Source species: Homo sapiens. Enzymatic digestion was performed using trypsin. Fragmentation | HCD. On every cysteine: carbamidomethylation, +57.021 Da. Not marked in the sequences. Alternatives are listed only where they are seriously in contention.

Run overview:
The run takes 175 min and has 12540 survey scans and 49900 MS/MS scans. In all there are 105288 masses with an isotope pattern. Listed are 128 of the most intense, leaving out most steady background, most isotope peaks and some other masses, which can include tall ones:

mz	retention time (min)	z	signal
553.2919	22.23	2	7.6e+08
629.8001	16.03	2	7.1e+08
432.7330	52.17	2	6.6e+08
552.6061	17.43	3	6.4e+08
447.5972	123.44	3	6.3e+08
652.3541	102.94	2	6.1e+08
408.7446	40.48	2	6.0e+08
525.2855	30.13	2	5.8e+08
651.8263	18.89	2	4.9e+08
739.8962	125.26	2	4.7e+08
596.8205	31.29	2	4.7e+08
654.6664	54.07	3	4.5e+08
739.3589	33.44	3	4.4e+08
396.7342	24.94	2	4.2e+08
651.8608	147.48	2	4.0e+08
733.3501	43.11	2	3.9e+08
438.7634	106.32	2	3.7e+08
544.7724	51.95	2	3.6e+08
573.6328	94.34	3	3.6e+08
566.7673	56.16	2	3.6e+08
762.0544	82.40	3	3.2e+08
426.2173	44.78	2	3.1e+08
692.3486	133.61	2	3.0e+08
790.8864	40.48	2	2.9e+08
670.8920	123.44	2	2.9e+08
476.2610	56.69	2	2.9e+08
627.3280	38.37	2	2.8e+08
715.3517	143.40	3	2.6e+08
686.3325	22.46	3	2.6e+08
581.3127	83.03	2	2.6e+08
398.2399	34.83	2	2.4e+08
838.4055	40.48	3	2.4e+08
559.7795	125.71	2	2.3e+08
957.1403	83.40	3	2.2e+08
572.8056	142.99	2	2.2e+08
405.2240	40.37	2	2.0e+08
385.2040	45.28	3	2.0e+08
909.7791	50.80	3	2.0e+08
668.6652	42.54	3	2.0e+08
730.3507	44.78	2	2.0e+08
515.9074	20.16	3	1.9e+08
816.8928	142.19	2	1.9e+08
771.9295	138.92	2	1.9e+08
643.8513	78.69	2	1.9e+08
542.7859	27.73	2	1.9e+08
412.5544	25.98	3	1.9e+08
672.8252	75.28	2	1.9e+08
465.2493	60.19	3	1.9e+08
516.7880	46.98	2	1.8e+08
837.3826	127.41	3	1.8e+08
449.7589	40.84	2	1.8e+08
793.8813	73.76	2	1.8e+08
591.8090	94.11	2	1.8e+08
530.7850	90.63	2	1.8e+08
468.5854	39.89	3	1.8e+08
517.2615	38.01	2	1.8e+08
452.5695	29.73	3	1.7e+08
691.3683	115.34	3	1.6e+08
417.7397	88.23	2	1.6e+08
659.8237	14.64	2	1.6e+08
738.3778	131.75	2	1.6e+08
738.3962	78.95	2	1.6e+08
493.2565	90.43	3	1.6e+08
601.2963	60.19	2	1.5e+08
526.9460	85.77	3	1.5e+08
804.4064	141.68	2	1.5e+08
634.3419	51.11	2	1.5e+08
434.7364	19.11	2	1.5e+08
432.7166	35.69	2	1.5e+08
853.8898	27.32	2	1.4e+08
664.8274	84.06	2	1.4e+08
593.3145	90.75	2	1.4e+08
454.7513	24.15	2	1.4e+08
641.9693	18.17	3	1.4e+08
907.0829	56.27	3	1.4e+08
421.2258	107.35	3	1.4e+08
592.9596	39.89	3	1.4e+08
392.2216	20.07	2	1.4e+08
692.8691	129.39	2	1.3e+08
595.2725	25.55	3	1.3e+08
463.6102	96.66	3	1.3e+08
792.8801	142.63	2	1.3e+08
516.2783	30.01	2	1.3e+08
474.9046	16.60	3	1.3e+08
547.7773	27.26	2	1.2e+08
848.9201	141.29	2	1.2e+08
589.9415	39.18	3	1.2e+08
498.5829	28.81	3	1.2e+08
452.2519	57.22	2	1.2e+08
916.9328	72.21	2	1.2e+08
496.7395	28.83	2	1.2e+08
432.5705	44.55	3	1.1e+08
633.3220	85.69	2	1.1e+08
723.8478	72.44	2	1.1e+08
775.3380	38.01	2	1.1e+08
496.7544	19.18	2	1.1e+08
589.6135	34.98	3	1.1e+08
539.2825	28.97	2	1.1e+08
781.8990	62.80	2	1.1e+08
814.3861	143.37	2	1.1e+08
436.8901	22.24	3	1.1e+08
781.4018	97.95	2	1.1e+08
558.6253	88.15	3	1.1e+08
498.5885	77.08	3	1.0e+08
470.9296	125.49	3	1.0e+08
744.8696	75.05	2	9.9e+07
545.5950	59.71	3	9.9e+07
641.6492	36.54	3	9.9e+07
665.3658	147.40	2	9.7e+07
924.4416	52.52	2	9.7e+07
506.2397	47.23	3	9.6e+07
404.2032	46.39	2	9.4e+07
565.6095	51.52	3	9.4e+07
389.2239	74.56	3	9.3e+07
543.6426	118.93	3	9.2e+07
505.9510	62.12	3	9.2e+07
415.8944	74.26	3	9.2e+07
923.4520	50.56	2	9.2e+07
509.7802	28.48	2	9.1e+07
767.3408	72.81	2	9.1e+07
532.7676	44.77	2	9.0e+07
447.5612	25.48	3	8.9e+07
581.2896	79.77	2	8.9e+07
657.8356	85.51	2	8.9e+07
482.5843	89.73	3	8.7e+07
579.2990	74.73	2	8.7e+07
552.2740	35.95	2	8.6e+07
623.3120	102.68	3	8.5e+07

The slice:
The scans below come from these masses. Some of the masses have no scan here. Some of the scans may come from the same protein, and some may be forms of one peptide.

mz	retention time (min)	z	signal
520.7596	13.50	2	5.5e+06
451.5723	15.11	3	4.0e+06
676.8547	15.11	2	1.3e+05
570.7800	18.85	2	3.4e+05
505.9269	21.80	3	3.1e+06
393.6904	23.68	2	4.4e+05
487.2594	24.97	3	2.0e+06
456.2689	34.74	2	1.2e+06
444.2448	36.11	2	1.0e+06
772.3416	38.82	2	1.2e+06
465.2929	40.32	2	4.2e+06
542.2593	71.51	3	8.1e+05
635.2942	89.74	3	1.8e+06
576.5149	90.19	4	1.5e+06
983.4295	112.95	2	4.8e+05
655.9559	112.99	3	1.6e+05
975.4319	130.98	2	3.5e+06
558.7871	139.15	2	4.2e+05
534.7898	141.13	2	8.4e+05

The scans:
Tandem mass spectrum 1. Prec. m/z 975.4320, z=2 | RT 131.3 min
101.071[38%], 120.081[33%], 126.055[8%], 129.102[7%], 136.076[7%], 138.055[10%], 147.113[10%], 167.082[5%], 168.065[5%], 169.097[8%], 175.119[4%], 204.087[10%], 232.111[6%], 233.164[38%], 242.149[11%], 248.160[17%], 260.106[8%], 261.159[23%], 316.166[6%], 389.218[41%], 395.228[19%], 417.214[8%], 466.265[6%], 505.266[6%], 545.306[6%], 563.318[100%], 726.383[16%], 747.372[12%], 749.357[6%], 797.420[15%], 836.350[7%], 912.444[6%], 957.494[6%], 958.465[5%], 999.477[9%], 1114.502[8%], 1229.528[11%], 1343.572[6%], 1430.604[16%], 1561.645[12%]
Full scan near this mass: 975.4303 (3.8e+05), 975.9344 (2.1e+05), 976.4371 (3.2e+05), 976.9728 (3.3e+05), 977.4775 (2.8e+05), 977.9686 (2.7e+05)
Peak identities: 101.071 -> imm Q | 120.081 -> imm F | 129.102 -> y1-H2O | 136.076 -> imm Y | 147.113 -> y1 | 169.097 -> internal-PA | 232.111 -> internal-QM-CO | 233.164 -> a2 | 242.149 -> internal-LQ | 248.160 -> y2 | 260.106 -> internal-QM | 261.159 -> b2 | 316.166 -> internal-PAF | 389.218 -> b3 | 395.228 -> y3 | 417.214 -> internal-PAFT | 466.265 -> y4 | 545.306 -> y5-H2O | 563.318 -> y5 | 726.383 -> y6 | 797.420 -> y7 | 912.444 -> y8 | 999.477 -> y9 | 1114.502 -> y10 | 1229.528 -> y11 | 1343.572 -> y12 | 1430.604 -> y13 | 1561.645 -> y14
Candidate peptides: {"FLQMSNDDSDAYPAFTK": 0.99}
Source protein: 2-oxoglutarate dehydrogenase-like, mitochondrial (OGDHL, Q9ULD0)

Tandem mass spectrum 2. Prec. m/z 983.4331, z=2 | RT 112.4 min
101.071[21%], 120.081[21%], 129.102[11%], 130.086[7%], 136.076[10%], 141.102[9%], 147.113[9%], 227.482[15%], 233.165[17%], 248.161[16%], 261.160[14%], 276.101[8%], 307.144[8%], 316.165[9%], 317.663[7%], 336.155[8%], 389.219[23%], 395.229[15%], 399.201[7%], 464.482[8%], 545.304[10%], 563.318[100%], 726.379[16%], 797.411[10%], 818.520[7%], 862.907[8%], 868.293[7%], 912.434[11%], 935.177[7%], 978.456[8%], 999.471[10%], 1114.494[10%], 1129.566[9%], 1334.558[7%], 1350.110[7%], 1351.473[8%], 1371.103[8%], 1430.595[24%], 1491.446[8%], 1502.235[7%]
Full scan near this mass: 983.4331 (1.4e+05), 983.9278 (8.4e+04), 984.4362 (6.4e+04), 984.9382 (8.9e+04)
Against scan 1, the neutral mass is about 16.00 Da heavier. Recurring here: that scan's y3, y5, y6, y7, y8, y9, y10 and y13.
Peak identities: 101.071 -> imm Q | 120.081 -> imm F | 129.102 -> y1-H2O | 130.086 -> y1-NH3 | 136.076 -> imm Y | 147.113 -> y1 | 233.165 -> a2 | 248.161 -> y2 | 261.160 -> b2 | 276.101 -> internal-QM[+15.9949] | 316.165 -> internal-PAF | 389.219 -> b3 | 395.229 -> y3 | 545.304 -> y5-H2O | 563.318 -> y5 | 726.379 -> y6 | 797.411 -> y7 | 912.434 -> y8 | 999.471 -> y9 | 1114.494 -> y10 | 1430.595 -> y13
Candidate peptides: {"FLQM[+15.9949]SNDDSDAYPAFTK": 0.99}
Source protein: 2-oxoglutarate dehydrogenase-like, mitochondrial (OGDHL, Q9ULD0)

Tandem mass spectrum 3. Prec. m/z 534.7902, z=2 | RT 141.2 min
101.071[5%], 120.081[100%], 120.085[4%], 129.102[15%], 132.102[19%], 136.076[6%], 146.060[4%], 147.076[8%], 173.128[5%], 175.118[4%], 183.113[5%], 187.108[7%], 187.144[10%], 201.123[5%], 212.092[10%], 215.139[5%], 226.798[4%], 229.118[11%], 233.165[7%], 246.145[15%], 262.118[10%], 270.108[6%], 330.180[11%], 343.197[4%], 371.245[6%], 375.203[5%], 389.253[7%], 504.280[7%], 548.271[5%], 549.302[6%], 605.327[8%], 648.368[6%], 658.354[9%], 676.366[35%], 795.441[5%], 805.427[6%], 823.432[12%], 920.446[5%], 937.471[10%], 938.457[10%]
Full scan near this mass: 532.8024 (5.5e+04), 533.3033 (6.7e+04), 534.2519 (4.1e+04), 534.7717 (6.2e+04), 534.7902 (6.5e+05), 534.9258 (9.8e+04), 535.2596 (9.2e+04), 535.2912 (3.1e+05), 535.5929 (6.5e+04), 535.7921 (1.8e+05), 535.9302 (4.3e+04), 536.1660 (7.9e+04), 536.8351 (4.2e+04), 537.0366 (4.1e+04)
Peak identities: 120.081 -> imm F | 132.102 -> y1 | 229.118 -> y2-NH3 | 246.145 -> y2 | 262.118 -> internal-FN | 371.245 -> b3-H2O | 375.203 -> y3-H2O | 389.253 -> b3 | 504.280 -> b4 | 548.271 -> y5-NH3 | 605.327 -> b5 | 648.368 -> a6 | 658.354 -> b6-H2O | 676.366 -> b6 | 795.441 -> a7 | 805.427 -> b7-H2O | 823.432 -> b7 | 920.446 -> b8-NH3 | 937.471 -> b8
Candidate peptides: {"KFLDTAFNL": 0.99}
Source protein: 2-oxoglutarate dehydrogenase-like, mitochondrial (OGDHL, Q9ULD0)

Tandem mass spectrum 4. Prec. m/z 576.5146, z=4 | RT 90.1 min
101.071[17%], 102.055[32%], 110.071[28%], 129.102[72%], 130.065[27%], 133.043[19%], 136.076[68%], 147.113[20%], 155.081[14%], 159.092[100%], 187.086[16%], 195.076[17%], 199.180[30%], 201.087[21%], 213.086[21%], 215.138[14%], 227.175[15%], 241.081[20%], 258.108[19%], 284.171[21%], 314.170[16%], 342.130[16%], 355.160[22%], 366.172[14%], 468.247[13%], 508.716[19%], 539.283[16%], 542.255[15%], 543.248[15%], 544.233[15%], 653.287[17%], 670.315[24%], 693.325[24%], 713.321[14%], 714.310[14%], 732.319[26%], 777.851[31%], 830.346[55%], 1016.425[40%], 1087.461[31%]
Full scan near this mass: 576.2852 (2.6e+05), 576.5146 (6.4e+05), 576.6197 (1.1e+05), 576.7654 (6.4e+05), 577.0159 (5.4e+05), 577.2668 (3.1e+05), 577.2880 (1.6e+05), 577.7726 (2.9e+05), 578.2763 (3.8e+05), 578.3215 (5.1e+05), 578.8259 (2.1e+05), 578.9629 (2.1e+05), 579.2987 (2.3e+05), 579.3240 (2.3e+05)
Peak identities: 101.071 -> a1 | 102.055 -> imm E | 110.071 -> imm H | 129.102 -> y1-H2O | 133.043 -> imm C(cam) | 136.076 -> imm Y | 147.113 -> y1 | 155.081 -> internal-PG | 159.092 -> imm W | 201.087 -> internal-EA | 241.081 -> b2-NH3 | 258.108 -> b2 | 284.171 -> y2 | 314.170 -> internal-AEL | 355.160 -> internal-PGAE | 366.172 -> b6-H2O++ | 468.247 -> internal-PGAEL | 508.716 -> y7++ | 539.283 -> internal-PGAELA | 542.255 -> y4 | 543.248 -> b10-H2O++ | 544.233 -> y8++ | 653.287 -> y5-NH3 | 670.315 -> y5 | 732.319 -> b6-NH3 | 777.851 -> y13++ | 830.346 -> y6 | 1016.425 -> y7 | 1087.461 -> y8
Candidate peptides: {"QEAEKYPGAELAWCQEEHK": 0.99}
Source protein: 2-oxoglutarate dehydrogenase-like, mitochondrial (OGDHL, Q9ULD0)

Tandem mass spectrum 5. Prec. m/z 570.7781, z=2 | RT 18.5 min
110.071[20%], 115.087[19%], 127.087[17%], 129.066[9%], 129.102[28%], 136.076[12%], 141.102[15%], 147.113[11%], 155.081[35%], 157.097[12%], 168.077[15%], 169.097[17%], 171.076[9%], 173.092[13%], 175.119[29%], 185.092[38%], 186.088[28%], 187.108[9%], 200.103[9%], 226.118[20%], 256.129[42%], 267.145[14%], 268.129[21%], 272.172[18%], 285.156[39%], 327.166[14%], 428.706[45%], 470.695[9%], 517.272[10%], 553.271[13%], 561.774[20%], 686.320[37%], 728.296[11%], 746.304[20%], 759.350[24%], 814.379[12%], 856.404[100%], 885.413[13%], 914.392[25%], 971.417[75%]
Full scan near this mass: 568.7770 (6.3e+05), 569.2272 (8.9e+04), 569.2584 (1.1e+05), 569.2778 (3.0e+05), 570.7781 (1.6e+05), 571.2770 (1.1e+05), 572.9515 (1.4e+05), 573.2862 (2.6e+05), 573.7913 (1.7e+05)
Peak identities: 129.102 -> y1-H2O | 147.113 -> y1 | 168.077 -> b2-H2O | 186.088 -> b2 | 267.145 -> b3-H2O | 268.129 -> b3-NH3 | 285.156 -> b3 | 428.706 -> y8++ | 561.774 -> precursor-H2O++ | 759.350 -> y7 | 856.404 -> y8
Candidate peptides: {"QGVPPTDDSPK": 0.90}
Source protein: Alanine--tRNA ligase, mitochondrial (AARS2, Q5JTZ9)

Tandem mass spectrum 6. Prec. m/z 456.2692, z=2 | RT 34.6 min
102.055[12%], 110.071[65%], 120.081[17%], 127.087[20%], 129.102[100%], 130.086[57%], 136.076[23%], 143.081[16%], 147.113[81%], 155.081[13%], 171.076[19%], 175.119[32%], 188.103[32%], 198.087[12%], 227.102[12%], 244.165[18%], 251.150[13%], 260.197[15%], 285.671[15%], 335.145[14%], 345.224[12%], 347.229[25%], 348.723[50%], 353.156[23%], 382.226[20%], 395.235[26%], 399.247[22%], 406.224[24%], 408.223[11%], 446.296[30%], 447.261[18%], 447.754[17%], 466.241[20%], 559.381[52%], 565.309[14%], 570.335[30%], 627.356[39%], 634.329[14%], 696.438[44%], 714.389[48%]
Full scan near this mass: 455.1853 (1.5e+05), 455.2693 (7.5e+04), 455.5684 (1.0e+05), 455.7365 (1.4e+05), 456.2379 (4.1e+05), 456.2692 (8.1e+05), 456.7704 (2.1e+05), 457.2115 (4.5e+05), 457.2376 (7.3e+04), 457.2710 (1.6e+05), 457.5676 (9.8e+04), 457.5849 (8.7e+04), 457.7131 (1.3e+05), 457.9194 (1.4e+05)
Peak identities: 110.071 -> imm H | 129.102 -> y1-H2O | 130.086 -> y1-NH3 | 147.113 -> y1 | 188.103 -> a2 | 198.087 -> b2-H2O | 251.150 -> internal-HL | 260.197 -> y2 | 335.145 -> b3-H2O | 347.229 -> y3 | 348.723 -> y6++ | 353.156 -> b3 | 399.247 -> y7++ | 446.296 -> y4 | 447.261 -> precursor-H2O++ | 447.754 -> precursor-NH3++ | 466.241 -> b4 | 559.381 -> y5 | 565.309 -> b5 | 634.329 -> b6-H2O | 696.438 -> y6
Candidate peptides: {"NTHLVSLK": 0.99}
Source protein: 2-oxoglutarate dehydrogenase-like, mitochondrial (OGDHL, Q9ULD0)

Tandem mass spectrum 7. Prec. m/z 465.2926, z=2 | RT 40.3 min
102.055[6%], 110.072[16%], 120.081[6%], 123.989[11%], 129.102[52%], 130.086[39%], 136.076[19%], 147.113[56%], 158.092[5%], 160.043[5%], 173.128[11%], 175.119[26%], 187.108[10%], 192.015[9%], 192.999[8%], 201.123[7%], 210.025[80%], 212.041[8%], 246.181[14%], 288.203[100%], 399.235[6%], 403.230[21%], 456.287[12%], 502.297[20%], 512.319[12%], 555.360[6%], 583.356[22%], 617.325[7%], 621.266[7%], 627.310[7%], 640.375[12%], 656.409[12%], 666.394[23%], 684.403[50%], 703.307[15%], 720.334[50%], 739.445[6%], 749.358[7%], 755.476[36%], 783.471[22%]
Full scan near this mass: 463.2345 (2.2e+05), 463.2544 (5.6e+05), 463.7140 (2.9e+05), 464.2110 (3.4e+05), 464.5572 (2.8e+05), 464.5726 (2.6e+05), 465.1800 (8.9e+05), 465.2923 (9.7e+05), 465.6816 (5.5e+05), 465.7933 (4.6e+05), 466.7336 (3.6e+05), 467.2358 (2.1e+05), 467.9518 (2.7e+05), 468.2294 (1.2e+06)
Peak identities: 102.055 -> imm E | 129.102 -> y1-H2O | 130.086 -> y1-NH3 | 147.113 -> y1 | 201.123 -> y4-NH3++ | 246.181 -> y2 | 399.235 -> b3 | 456.287 -> precursor-H2O++ | 512.319 -> b4 | 555.360 -> a5 | 583.356 -> b5 | 656.409 -> a6 | 666.394 -> b6-H2O | 684.403 -> b6 | 755.476 -> a7 | 783.471 -> b7
Candidate peptides: {"RELLATVK": 0.99}
Source protein: Alanine--tRNA ligase, mitochondrial (AARS2, Q5JTZ9)

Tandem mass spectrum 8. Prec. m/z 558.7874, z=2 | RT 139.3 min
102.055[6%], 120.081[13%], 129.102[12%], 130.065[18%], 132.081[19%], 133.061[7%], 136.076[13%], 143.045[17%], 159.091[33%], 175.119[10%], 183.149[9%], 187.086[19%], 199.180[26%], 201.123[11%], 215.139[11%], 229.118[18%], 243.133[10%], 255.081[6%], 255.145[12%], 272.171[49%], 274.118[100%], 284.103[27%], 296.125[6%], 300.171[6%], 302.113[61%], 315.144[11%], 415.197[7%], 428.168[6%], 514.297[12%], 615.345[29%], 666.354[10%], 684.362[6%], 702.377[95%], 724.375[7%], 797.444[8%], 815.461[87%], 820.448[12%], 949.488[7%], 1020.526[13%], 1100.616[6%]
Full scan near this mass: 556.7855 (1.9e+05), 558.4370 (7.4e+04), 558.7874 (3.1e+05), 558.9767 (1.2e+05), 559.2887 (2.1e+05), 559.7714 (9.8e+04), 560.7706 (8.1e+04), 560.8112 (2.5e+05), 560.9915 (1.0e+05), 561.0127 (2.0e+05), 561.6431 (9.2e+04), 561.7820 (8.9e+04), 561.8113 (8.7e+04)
Peak identities: 102.055 -> imm E | 159.091 -> imm W | 175.119 -> y1 | 201.123 -> internal-LS | 215.139 -> internal-TL | 243.133 -> internal-LE | 255.145 -> y2-NH3 | 272.171 -> y2 | 274.118 -> a2 | 284.103 -> b2-H2O | 300.171 -> internal-WL | 302.113 -> b2 | 415.197 -> b3 | 514.297 -> y4 | 615.345 -> y5 | 684.362 -> y6-H2O | 702.377 -> y6 | 797.444 -> y7-H2O | 815.461 -> y7
Candidate peptides: {"DWLSTLEPR": 0.99}
Source protein: Vacuolar protein sorting-associated protein 51 homolog (VPS51, Q9UID3)

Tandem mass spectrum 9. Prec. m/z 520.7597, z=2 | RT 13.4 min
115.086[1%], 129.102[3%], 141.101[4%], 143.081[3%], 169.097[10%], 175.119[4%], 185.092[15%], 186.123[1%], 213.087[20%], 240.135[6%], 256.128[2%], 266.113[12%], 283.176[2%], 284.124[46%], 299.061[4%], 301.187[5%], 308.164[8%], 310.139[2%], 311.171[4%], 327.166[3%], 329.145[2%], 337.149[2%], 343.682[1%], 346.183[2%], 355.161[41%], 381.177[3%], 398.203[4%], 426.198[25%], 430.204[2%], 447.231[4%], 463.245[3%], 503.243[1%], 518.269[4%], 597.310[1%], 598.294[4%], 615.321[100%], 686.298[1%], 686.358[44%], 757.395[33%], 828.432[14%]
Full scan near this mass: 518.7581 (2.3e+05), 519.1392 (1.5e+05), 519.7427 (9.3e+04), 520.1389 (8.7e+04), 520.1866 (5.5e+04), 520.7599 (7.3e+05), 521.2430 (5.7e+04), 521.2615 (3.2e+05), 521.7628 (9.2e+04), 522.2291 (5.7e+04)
Peak identities: 115.086 -> internal-AA-CO | 141.101 -> internal-PA-CO | 143.081 -> internal-AA | 169.097 -> internal-PA | 175.119 -> y1 | 185.092 -> a2 | 213.087 -> b2 | 240.135 -> internal-PAA | 256.128 -> a3 | 266.113 -> b3-H2O | 284.124 -> b3 | 308.164 -> y6++ | 311.171 -> internal-PAAA | 327.166 -> a4 | 337.149 -> b4-H2O | 343.682 -> y7++ | 346.183 -> y3 | 355.161 -> b4 | 398.203 -> a5 | 426.198 -> b5 | 430.204 -> y4-NH3 | 447.231 -> y4 | 463.245 -> y10++ | 518.269 -> y5 | 597.310 -> y6-H2O | 598.294 -> y6-NH3 | 615.321 -> y6 | 686.358 -> y7 | 757.395 -> y8 | 828.432 -> y9
Candidate peptides: {"DPAAAPATGNR": 0.99}
Source protein: 2-oxoglutarate dehydrogenase-like, mitochondrial (OGDHL, Q9ULD0)

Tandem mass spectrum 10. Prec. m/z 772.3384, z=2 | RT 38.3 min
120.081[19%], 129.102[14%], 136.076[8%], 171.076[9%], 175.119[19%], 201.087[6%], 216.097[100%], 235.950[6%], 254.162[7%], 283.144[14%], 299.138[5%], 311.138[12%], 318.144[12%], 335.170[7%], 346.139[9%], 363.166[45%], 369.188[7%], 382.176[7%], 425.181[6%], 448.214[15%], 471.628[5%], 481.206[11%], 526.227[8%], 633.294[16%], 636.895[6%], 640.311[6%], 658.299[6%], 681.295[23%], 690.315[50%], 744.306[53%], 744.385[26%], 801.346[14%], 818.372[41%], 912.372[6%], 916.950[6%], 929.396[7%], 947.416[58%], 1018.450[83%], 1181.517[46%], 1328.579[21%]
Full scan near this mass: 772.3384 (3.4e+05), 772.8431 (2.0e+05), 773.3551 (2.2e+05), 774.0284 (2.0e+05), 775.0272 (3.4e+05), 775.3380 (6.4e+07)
Peak identities: 120.081 -> imm F | 136.076 -> imm Y | 175.119 -> y1 | 201.087 -> internal-AE | 216.097 -> b2 | 283.144 -> internal-FY-CO | 311.138 -> internal-FY | 335.170 -> a3 | 346.139 -> b3-NH3 | 363.166 -> b3 | 382.176 -> internal-FYA | 425.181 -> internal-NFY | 448.214 -> y4 | 526.227 -> b4 | 633.294 -> y6 | 690.315 -> y7 | 801.346 -> y8-NH3 | 818.372 -> y8 | 947.416 -> y9 | 1018.450 -> y10 | 1181.517 -> y11 | 1328.579 -> y12
Candidate peptides: {"TNFYAEQGGQASDR": 0.99}
Source protein: Alanine--tRNA ligase, mitochondrial (AARS2, Q5JTZ9)

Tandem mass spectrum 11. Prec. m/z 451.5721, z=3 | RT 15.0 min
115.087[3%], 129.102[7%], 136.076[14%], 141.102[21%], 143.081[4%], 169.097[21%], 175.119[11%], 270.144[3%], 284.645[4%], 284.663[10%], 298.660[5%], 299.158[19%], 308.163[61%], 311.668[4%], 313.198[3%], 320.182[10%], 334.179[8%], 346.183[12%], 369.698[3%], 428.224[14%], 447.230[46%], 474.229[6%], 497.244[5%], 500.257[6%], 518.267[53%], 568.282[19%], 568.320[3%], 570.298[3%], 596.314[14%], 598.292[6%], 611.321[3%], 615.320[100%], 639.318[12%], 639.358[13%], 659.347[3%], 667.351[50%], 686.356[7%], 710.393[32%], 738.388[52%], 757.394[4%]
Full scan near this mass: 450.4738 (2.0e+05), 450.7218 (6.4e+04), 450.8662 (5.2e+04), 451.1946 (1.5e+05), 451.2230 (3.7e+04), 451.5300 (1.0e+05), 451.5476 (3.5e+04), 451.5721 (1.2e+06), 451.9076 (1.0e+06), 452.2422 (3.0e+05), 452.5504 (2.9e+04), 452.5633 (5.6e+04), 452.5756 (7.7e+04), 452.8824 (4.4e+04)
Compared with scan 9, the neutral mass is about 312.19 Da heavier. Shared peaks include that scan's y1, y3, y4, y5, y6, y6++, y7 and y8. Shifted by that mass: scan 9's b3 to 596.314 (b6 here), b4 to 667.351 (b7 here), b5 to 738.388 (b8 here).
Peak identities: 115.087 -> internal-AA-CO | 129.102 -> a2 | 141.102 -> internal-PA-CO | 143.081 -> internal-AA | 169.097 -> internal-PA | 175.119 -> y1 | 270.144 -> internal-PAT | 298.660 -> b6++ | 299.158 -> y6-H2O++ | 308.163 -> y6++ | 313.198 -> b3 | 334.179 -> b7++ | 346.183 -> y3 | 369.698 -> b8++ | 428.224 -> b4 | 447.230 -> y4 | 500.257 -> y5-H2O | 518.267 -> y5 | 568.320 -> a6 | 596.314 -> b6 | 598.292 -> y6-NH3 | 615.320 -> y6 | 639.358 -> a7 | 667.351 -> b7 | 686.356 -> y7 | 710.393 -> a8 | 738.388 -> b8 | 757.394 -> y8
Candidate peptides: {"VGRDPAAAPATGNR": 0.99}
Source protein: 2-oxoglutarate dehydrogenase-like, mitochondrial (OGDHL, Q9ULD0)

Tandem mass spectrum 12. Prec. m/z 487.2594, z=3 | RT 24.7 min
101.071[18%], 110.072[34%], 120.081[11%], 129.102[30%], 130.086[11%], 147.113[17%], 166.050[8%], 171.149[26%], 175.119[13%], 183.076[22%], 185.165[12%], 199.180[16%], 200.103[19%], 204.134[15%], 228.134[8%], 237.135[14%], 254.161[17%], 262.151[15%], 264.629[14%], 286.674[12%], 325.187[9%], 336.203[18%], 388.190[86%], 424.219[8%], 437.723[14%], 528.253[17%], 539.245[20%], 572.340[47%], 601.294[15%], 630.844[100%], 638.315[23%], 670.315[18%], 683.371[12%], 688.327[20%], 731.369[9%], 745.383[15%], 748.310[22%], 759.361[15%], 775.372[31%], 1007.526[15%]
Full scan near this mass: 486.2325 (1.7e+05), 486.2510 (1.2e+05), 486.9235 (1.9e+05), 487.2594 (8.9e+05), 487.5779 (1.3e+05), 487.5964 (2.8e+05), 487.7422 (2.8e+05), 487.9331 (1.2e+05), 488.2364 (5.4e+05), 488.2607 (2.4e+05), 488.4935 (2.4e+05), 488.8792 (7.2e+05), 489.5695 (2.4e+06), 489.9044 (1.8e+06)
Peak identities: 101.071 -> imm Q | 129.102 -> y1-H2O | 130.086 -> y1-NH3 | 147.113 -> y1 | 286.674 -> y5++ | 572.340 -> y5 | 601.294 -> b5 | 670.315 -> b6-H2O | 683.371 -> y6-NH3 | 688.327 -> b6 | 731.369 -> a7 | 759.361 -> b7
Candidate peptides: {"SREDLSAQPVQTK via the M+1 peak": 0.90}

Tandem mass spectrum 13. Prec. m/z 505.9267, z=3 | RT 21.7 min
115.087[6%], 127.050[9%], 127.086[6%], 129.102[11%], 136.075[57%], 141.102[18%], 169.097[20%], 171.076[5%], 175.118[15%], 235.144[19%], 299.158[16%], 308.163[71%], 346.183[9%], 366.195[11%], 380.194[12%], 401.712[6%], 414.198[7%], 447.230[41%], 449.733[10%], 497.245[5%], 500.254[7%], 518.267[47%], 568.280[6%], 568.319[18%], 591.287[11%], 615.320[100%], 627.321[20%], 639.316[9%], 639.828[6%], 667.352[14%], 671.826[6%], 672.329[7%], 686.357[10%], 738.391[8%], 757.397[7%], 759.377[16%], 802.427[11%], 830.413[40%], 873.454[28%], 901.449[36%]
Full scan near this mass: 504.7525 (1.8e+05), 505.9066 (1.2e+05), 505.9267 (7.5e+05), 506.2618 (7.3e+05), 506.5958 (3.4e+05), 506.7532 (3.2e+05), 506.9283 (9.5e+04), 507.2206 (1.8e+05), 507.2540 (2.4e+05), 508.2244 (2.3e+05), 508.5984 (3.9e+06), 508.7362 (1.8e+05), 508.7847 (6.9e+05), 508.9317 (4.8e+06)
Compared with scan 11, this peptide measures about 163.06 Da heavier. The peaks in common include scan 11's y1, y3, y4, y5, y6, y6++, y7 and y8. Shifted by that mass, divided by the ion's charge: scan 11's b4 to 591.287 (b5 here), b6 to 759.377 (b7 here), b6++ to 380.194 (b7++ here), b7 to 830.413 (b8 here), b8 to 901.449 (b9 here).
Peak identities: 136.075 -> imm Y | 141.102 -> internal-PA-CO | 169.097 -> internal-PA | 175.118 -> y1 | 235.144 -> a2 | 299.158 -> y6-H2O++ | 308.163 -> y6++ | 346.183 -> y3 | 380.194 -> b7++ | 447.230 -> y4 | 500.254 -> precursor-NH3+++ | 518.267 -> y5 | 591.287 -> b5 | 615.320 -> y6 | 627.321 -> y13++ | 686.357 -> y7 | 757.397 -> y8 | 759.377 -> b7 | 830.413 -> b8 | 873.454 -> a9 | 901.449 -> b9
Candidate peptides: {"YVGRDPAAAPATGNR": 0.99}
Source protein: 2-oxoglutarate dehydrogenase-like, mitochondrial (OGDHL, Q9ULD0)

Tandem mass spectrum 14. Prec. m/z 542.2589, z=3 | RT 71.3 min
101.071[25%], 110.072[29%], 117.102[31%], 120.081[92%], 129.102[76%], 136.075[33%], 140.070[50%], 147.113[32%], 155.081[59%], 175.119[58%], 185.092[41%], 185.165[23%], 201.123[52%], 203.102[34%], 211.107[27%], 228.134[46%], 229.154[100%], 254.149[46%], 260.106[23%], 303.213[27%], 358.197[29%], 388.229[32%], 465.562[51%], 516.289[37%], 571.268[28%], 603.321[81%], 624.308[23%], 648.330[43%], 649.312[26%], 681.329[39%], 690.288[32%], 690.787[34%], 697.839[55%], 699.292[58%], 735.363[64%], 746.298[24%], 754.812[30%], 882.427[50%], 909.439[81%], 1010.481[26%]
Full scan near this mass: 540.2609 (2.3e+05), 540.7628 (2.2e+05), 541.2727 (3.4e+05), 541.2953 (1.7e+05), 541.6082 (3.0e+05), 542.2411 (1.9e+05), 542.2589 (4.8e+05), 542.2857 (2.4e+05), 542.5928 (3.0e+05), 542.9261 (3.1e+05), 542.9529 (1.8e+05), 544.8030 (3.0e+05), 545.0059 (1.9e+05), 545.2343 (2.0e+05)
Peak identities: 101.071 -> imm Q | 120.081 -> imm F | 175.119 -> y1 | 203.102 -> a2 | 254.149 -> internal-PGV | 303.213 -> y2 | 465.562 -> y12+++ | 571.268 -> y9++ | 648.330 -> y5 | 649.312 -> y11++ | 697.839 -> y12++ | 735.363 -> y6 | 882.427 -> y7 | 1010.481 -> y8
Candidate peptides: {"ETPGVMQFSSEEKR": 0.99}
Source protein: 2-oxoglutarate dehydrogenase-like, mitochondrial (OGDHL, Q9ULD0)

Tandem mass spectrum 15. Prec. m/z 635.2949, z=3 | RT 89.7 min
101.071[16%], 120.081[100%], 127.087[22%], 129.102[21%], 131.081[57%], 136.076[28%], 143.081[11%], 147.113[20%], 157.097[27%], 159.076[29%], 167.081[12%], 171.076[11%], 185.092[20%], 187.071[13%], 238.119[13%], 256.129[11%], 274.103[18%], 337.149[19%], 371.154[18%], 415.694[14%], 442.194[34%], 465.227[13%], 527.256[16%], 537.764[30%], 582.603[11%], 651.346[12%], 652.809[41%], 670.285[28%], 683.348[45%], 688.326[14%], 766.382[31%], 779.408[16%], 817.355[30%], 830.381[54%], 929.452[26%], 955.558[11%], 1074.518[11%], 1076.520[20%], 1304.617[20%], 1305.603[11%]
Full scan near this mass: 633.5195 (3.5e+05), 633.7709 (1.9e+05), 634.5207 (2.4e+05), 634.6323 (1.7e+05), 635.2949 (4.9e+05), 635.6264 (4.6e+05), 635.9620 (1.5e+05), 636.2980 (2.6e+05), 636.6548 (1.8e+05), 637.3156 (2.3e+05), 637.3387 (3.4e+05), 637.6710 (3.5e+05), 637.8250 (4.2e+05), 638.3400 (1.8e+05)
Peak identities: 101.071 -> imm Q | 129.102 -> y1-H2O | 131.081 -> y2++ | 136.076 -> imm Y | 147.113 -> y1 | 415.694 -> y6++ | 465.227 -> y7++ | 830.381 -> y6 | 929.452 -> y7 | 1074.518 -> b10
Candidate peptides: {"ALDSDMQTLVYENYNK": 0.45}
Source protein: Vacuolar protein sorting-associated protein 51 homolog (VPS51, Q9UID3), if the peptide is right

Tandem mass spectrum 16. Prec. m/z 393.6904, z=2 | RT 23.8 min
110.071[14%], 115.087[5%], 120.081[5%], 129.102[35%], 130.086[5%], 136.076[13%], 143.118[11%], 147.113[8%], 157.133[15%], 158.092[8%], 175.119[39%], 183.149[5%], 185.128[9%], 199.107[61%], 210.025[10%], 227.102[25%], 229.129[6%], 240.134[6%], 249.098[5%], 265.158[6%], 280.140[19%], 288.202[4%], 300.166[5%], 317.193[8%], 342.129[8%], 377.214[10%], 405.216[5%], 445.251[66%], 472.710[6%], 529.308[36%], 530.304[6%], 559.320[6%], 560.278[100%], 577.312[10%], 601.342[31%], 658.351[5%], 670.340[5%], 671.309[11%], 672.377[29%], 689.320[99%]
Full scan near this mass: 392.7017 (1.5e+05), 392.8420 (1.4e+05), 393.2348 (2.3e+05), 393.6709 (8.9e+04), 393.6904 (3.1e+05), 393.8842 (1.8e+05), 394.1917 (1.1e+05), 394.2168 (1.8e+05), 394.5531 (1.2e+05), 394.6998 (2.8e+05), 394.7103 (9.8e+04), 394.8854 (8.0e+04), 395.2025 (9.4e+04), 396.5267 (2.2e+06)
Peak identities: 158.092 -> y1-NH3 | 175.119 -> y1 | 199.107 -> a2 | 227.102 -> b2 | 229.129 -> y2-NH3 | 300.166 -> y3-NH3 | 317.193 -> y3 | 342.129 -> b3 | 445.251 -> y5 | 560.278 -> y6 | 671.309 -> y7-H2O | 689.320 -> y7
Candidate peptides: {"PEDGAAAR": 0.99}
Source protein: 2-oxoglutarate dehydrogenase-like, mitochondrial (OGDHL, Q9ULD0)

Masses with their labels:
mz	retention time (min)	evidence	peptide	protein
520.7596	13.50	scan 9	DPAAAPATGNR	OGDHL
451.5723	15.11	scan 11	VGRDPAAAPATGNR	OGDHL
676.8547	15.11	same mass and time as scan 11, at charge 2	VGRDPAAAPATGNR	OGDHL
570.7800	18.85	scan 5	QGVPPTDDSPK	AARS2
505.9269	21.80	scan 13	YVGRDPAAAPATGNR	OGDHL
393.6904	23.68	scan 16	PEDGAAAR	OGDHL
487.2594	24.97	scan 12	SREDLSAQPVQTK via the M+1 peak	-
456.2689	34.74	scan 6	NTHLVSLK	OGDHL
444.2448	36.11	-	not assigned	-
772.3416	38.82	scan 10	TNFYAEQGGQASDR	AARS2
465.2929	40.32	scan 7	RELLATVK	AARS2
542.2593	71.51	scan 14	ETPGVMQFSSEEKR	OGDHL
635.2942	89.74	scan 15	ALDSDMQTLVYENYNK (only a guess)	VPS51, if the peptide is right
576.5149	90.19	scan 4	QEAEKYPGAELAWCQEEHK	OGDHL
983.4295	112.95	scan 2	FLQM[+15.9949]SNDDSDAYPAFTK	OGDHL
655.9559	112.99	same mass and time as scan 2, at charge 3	FLQM[+15.9949]SNDDSDAYPAFTK	OGDHL
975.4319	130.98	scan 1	FLQMSNDDSDAYPAFTK	OGDHL
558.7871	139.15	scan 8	DWLSTLEPR	VPS51
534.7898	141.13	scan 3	KFLDTAFNL	OGDHL

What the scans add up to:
- Scans 1, 2, 3, 4, 6, 9, 11, 13, 14 and 16: 9 peptides of 2-oxoglutarate dehydrogenase-like, mitochondrial (OGDHL, Q9ULD0). These scans cover residues 226-239, 785-801, 872-879, 929-947 and 971-1002 of its 1010 residues.
- Scans 5, 7 and 10: 3 peptides of Alanine--tRNA ligase, mitochondrial (AARS2, Q5JTZ9). These scans cover residues 505-515, 562-575 and 842-849 of its 985 residues.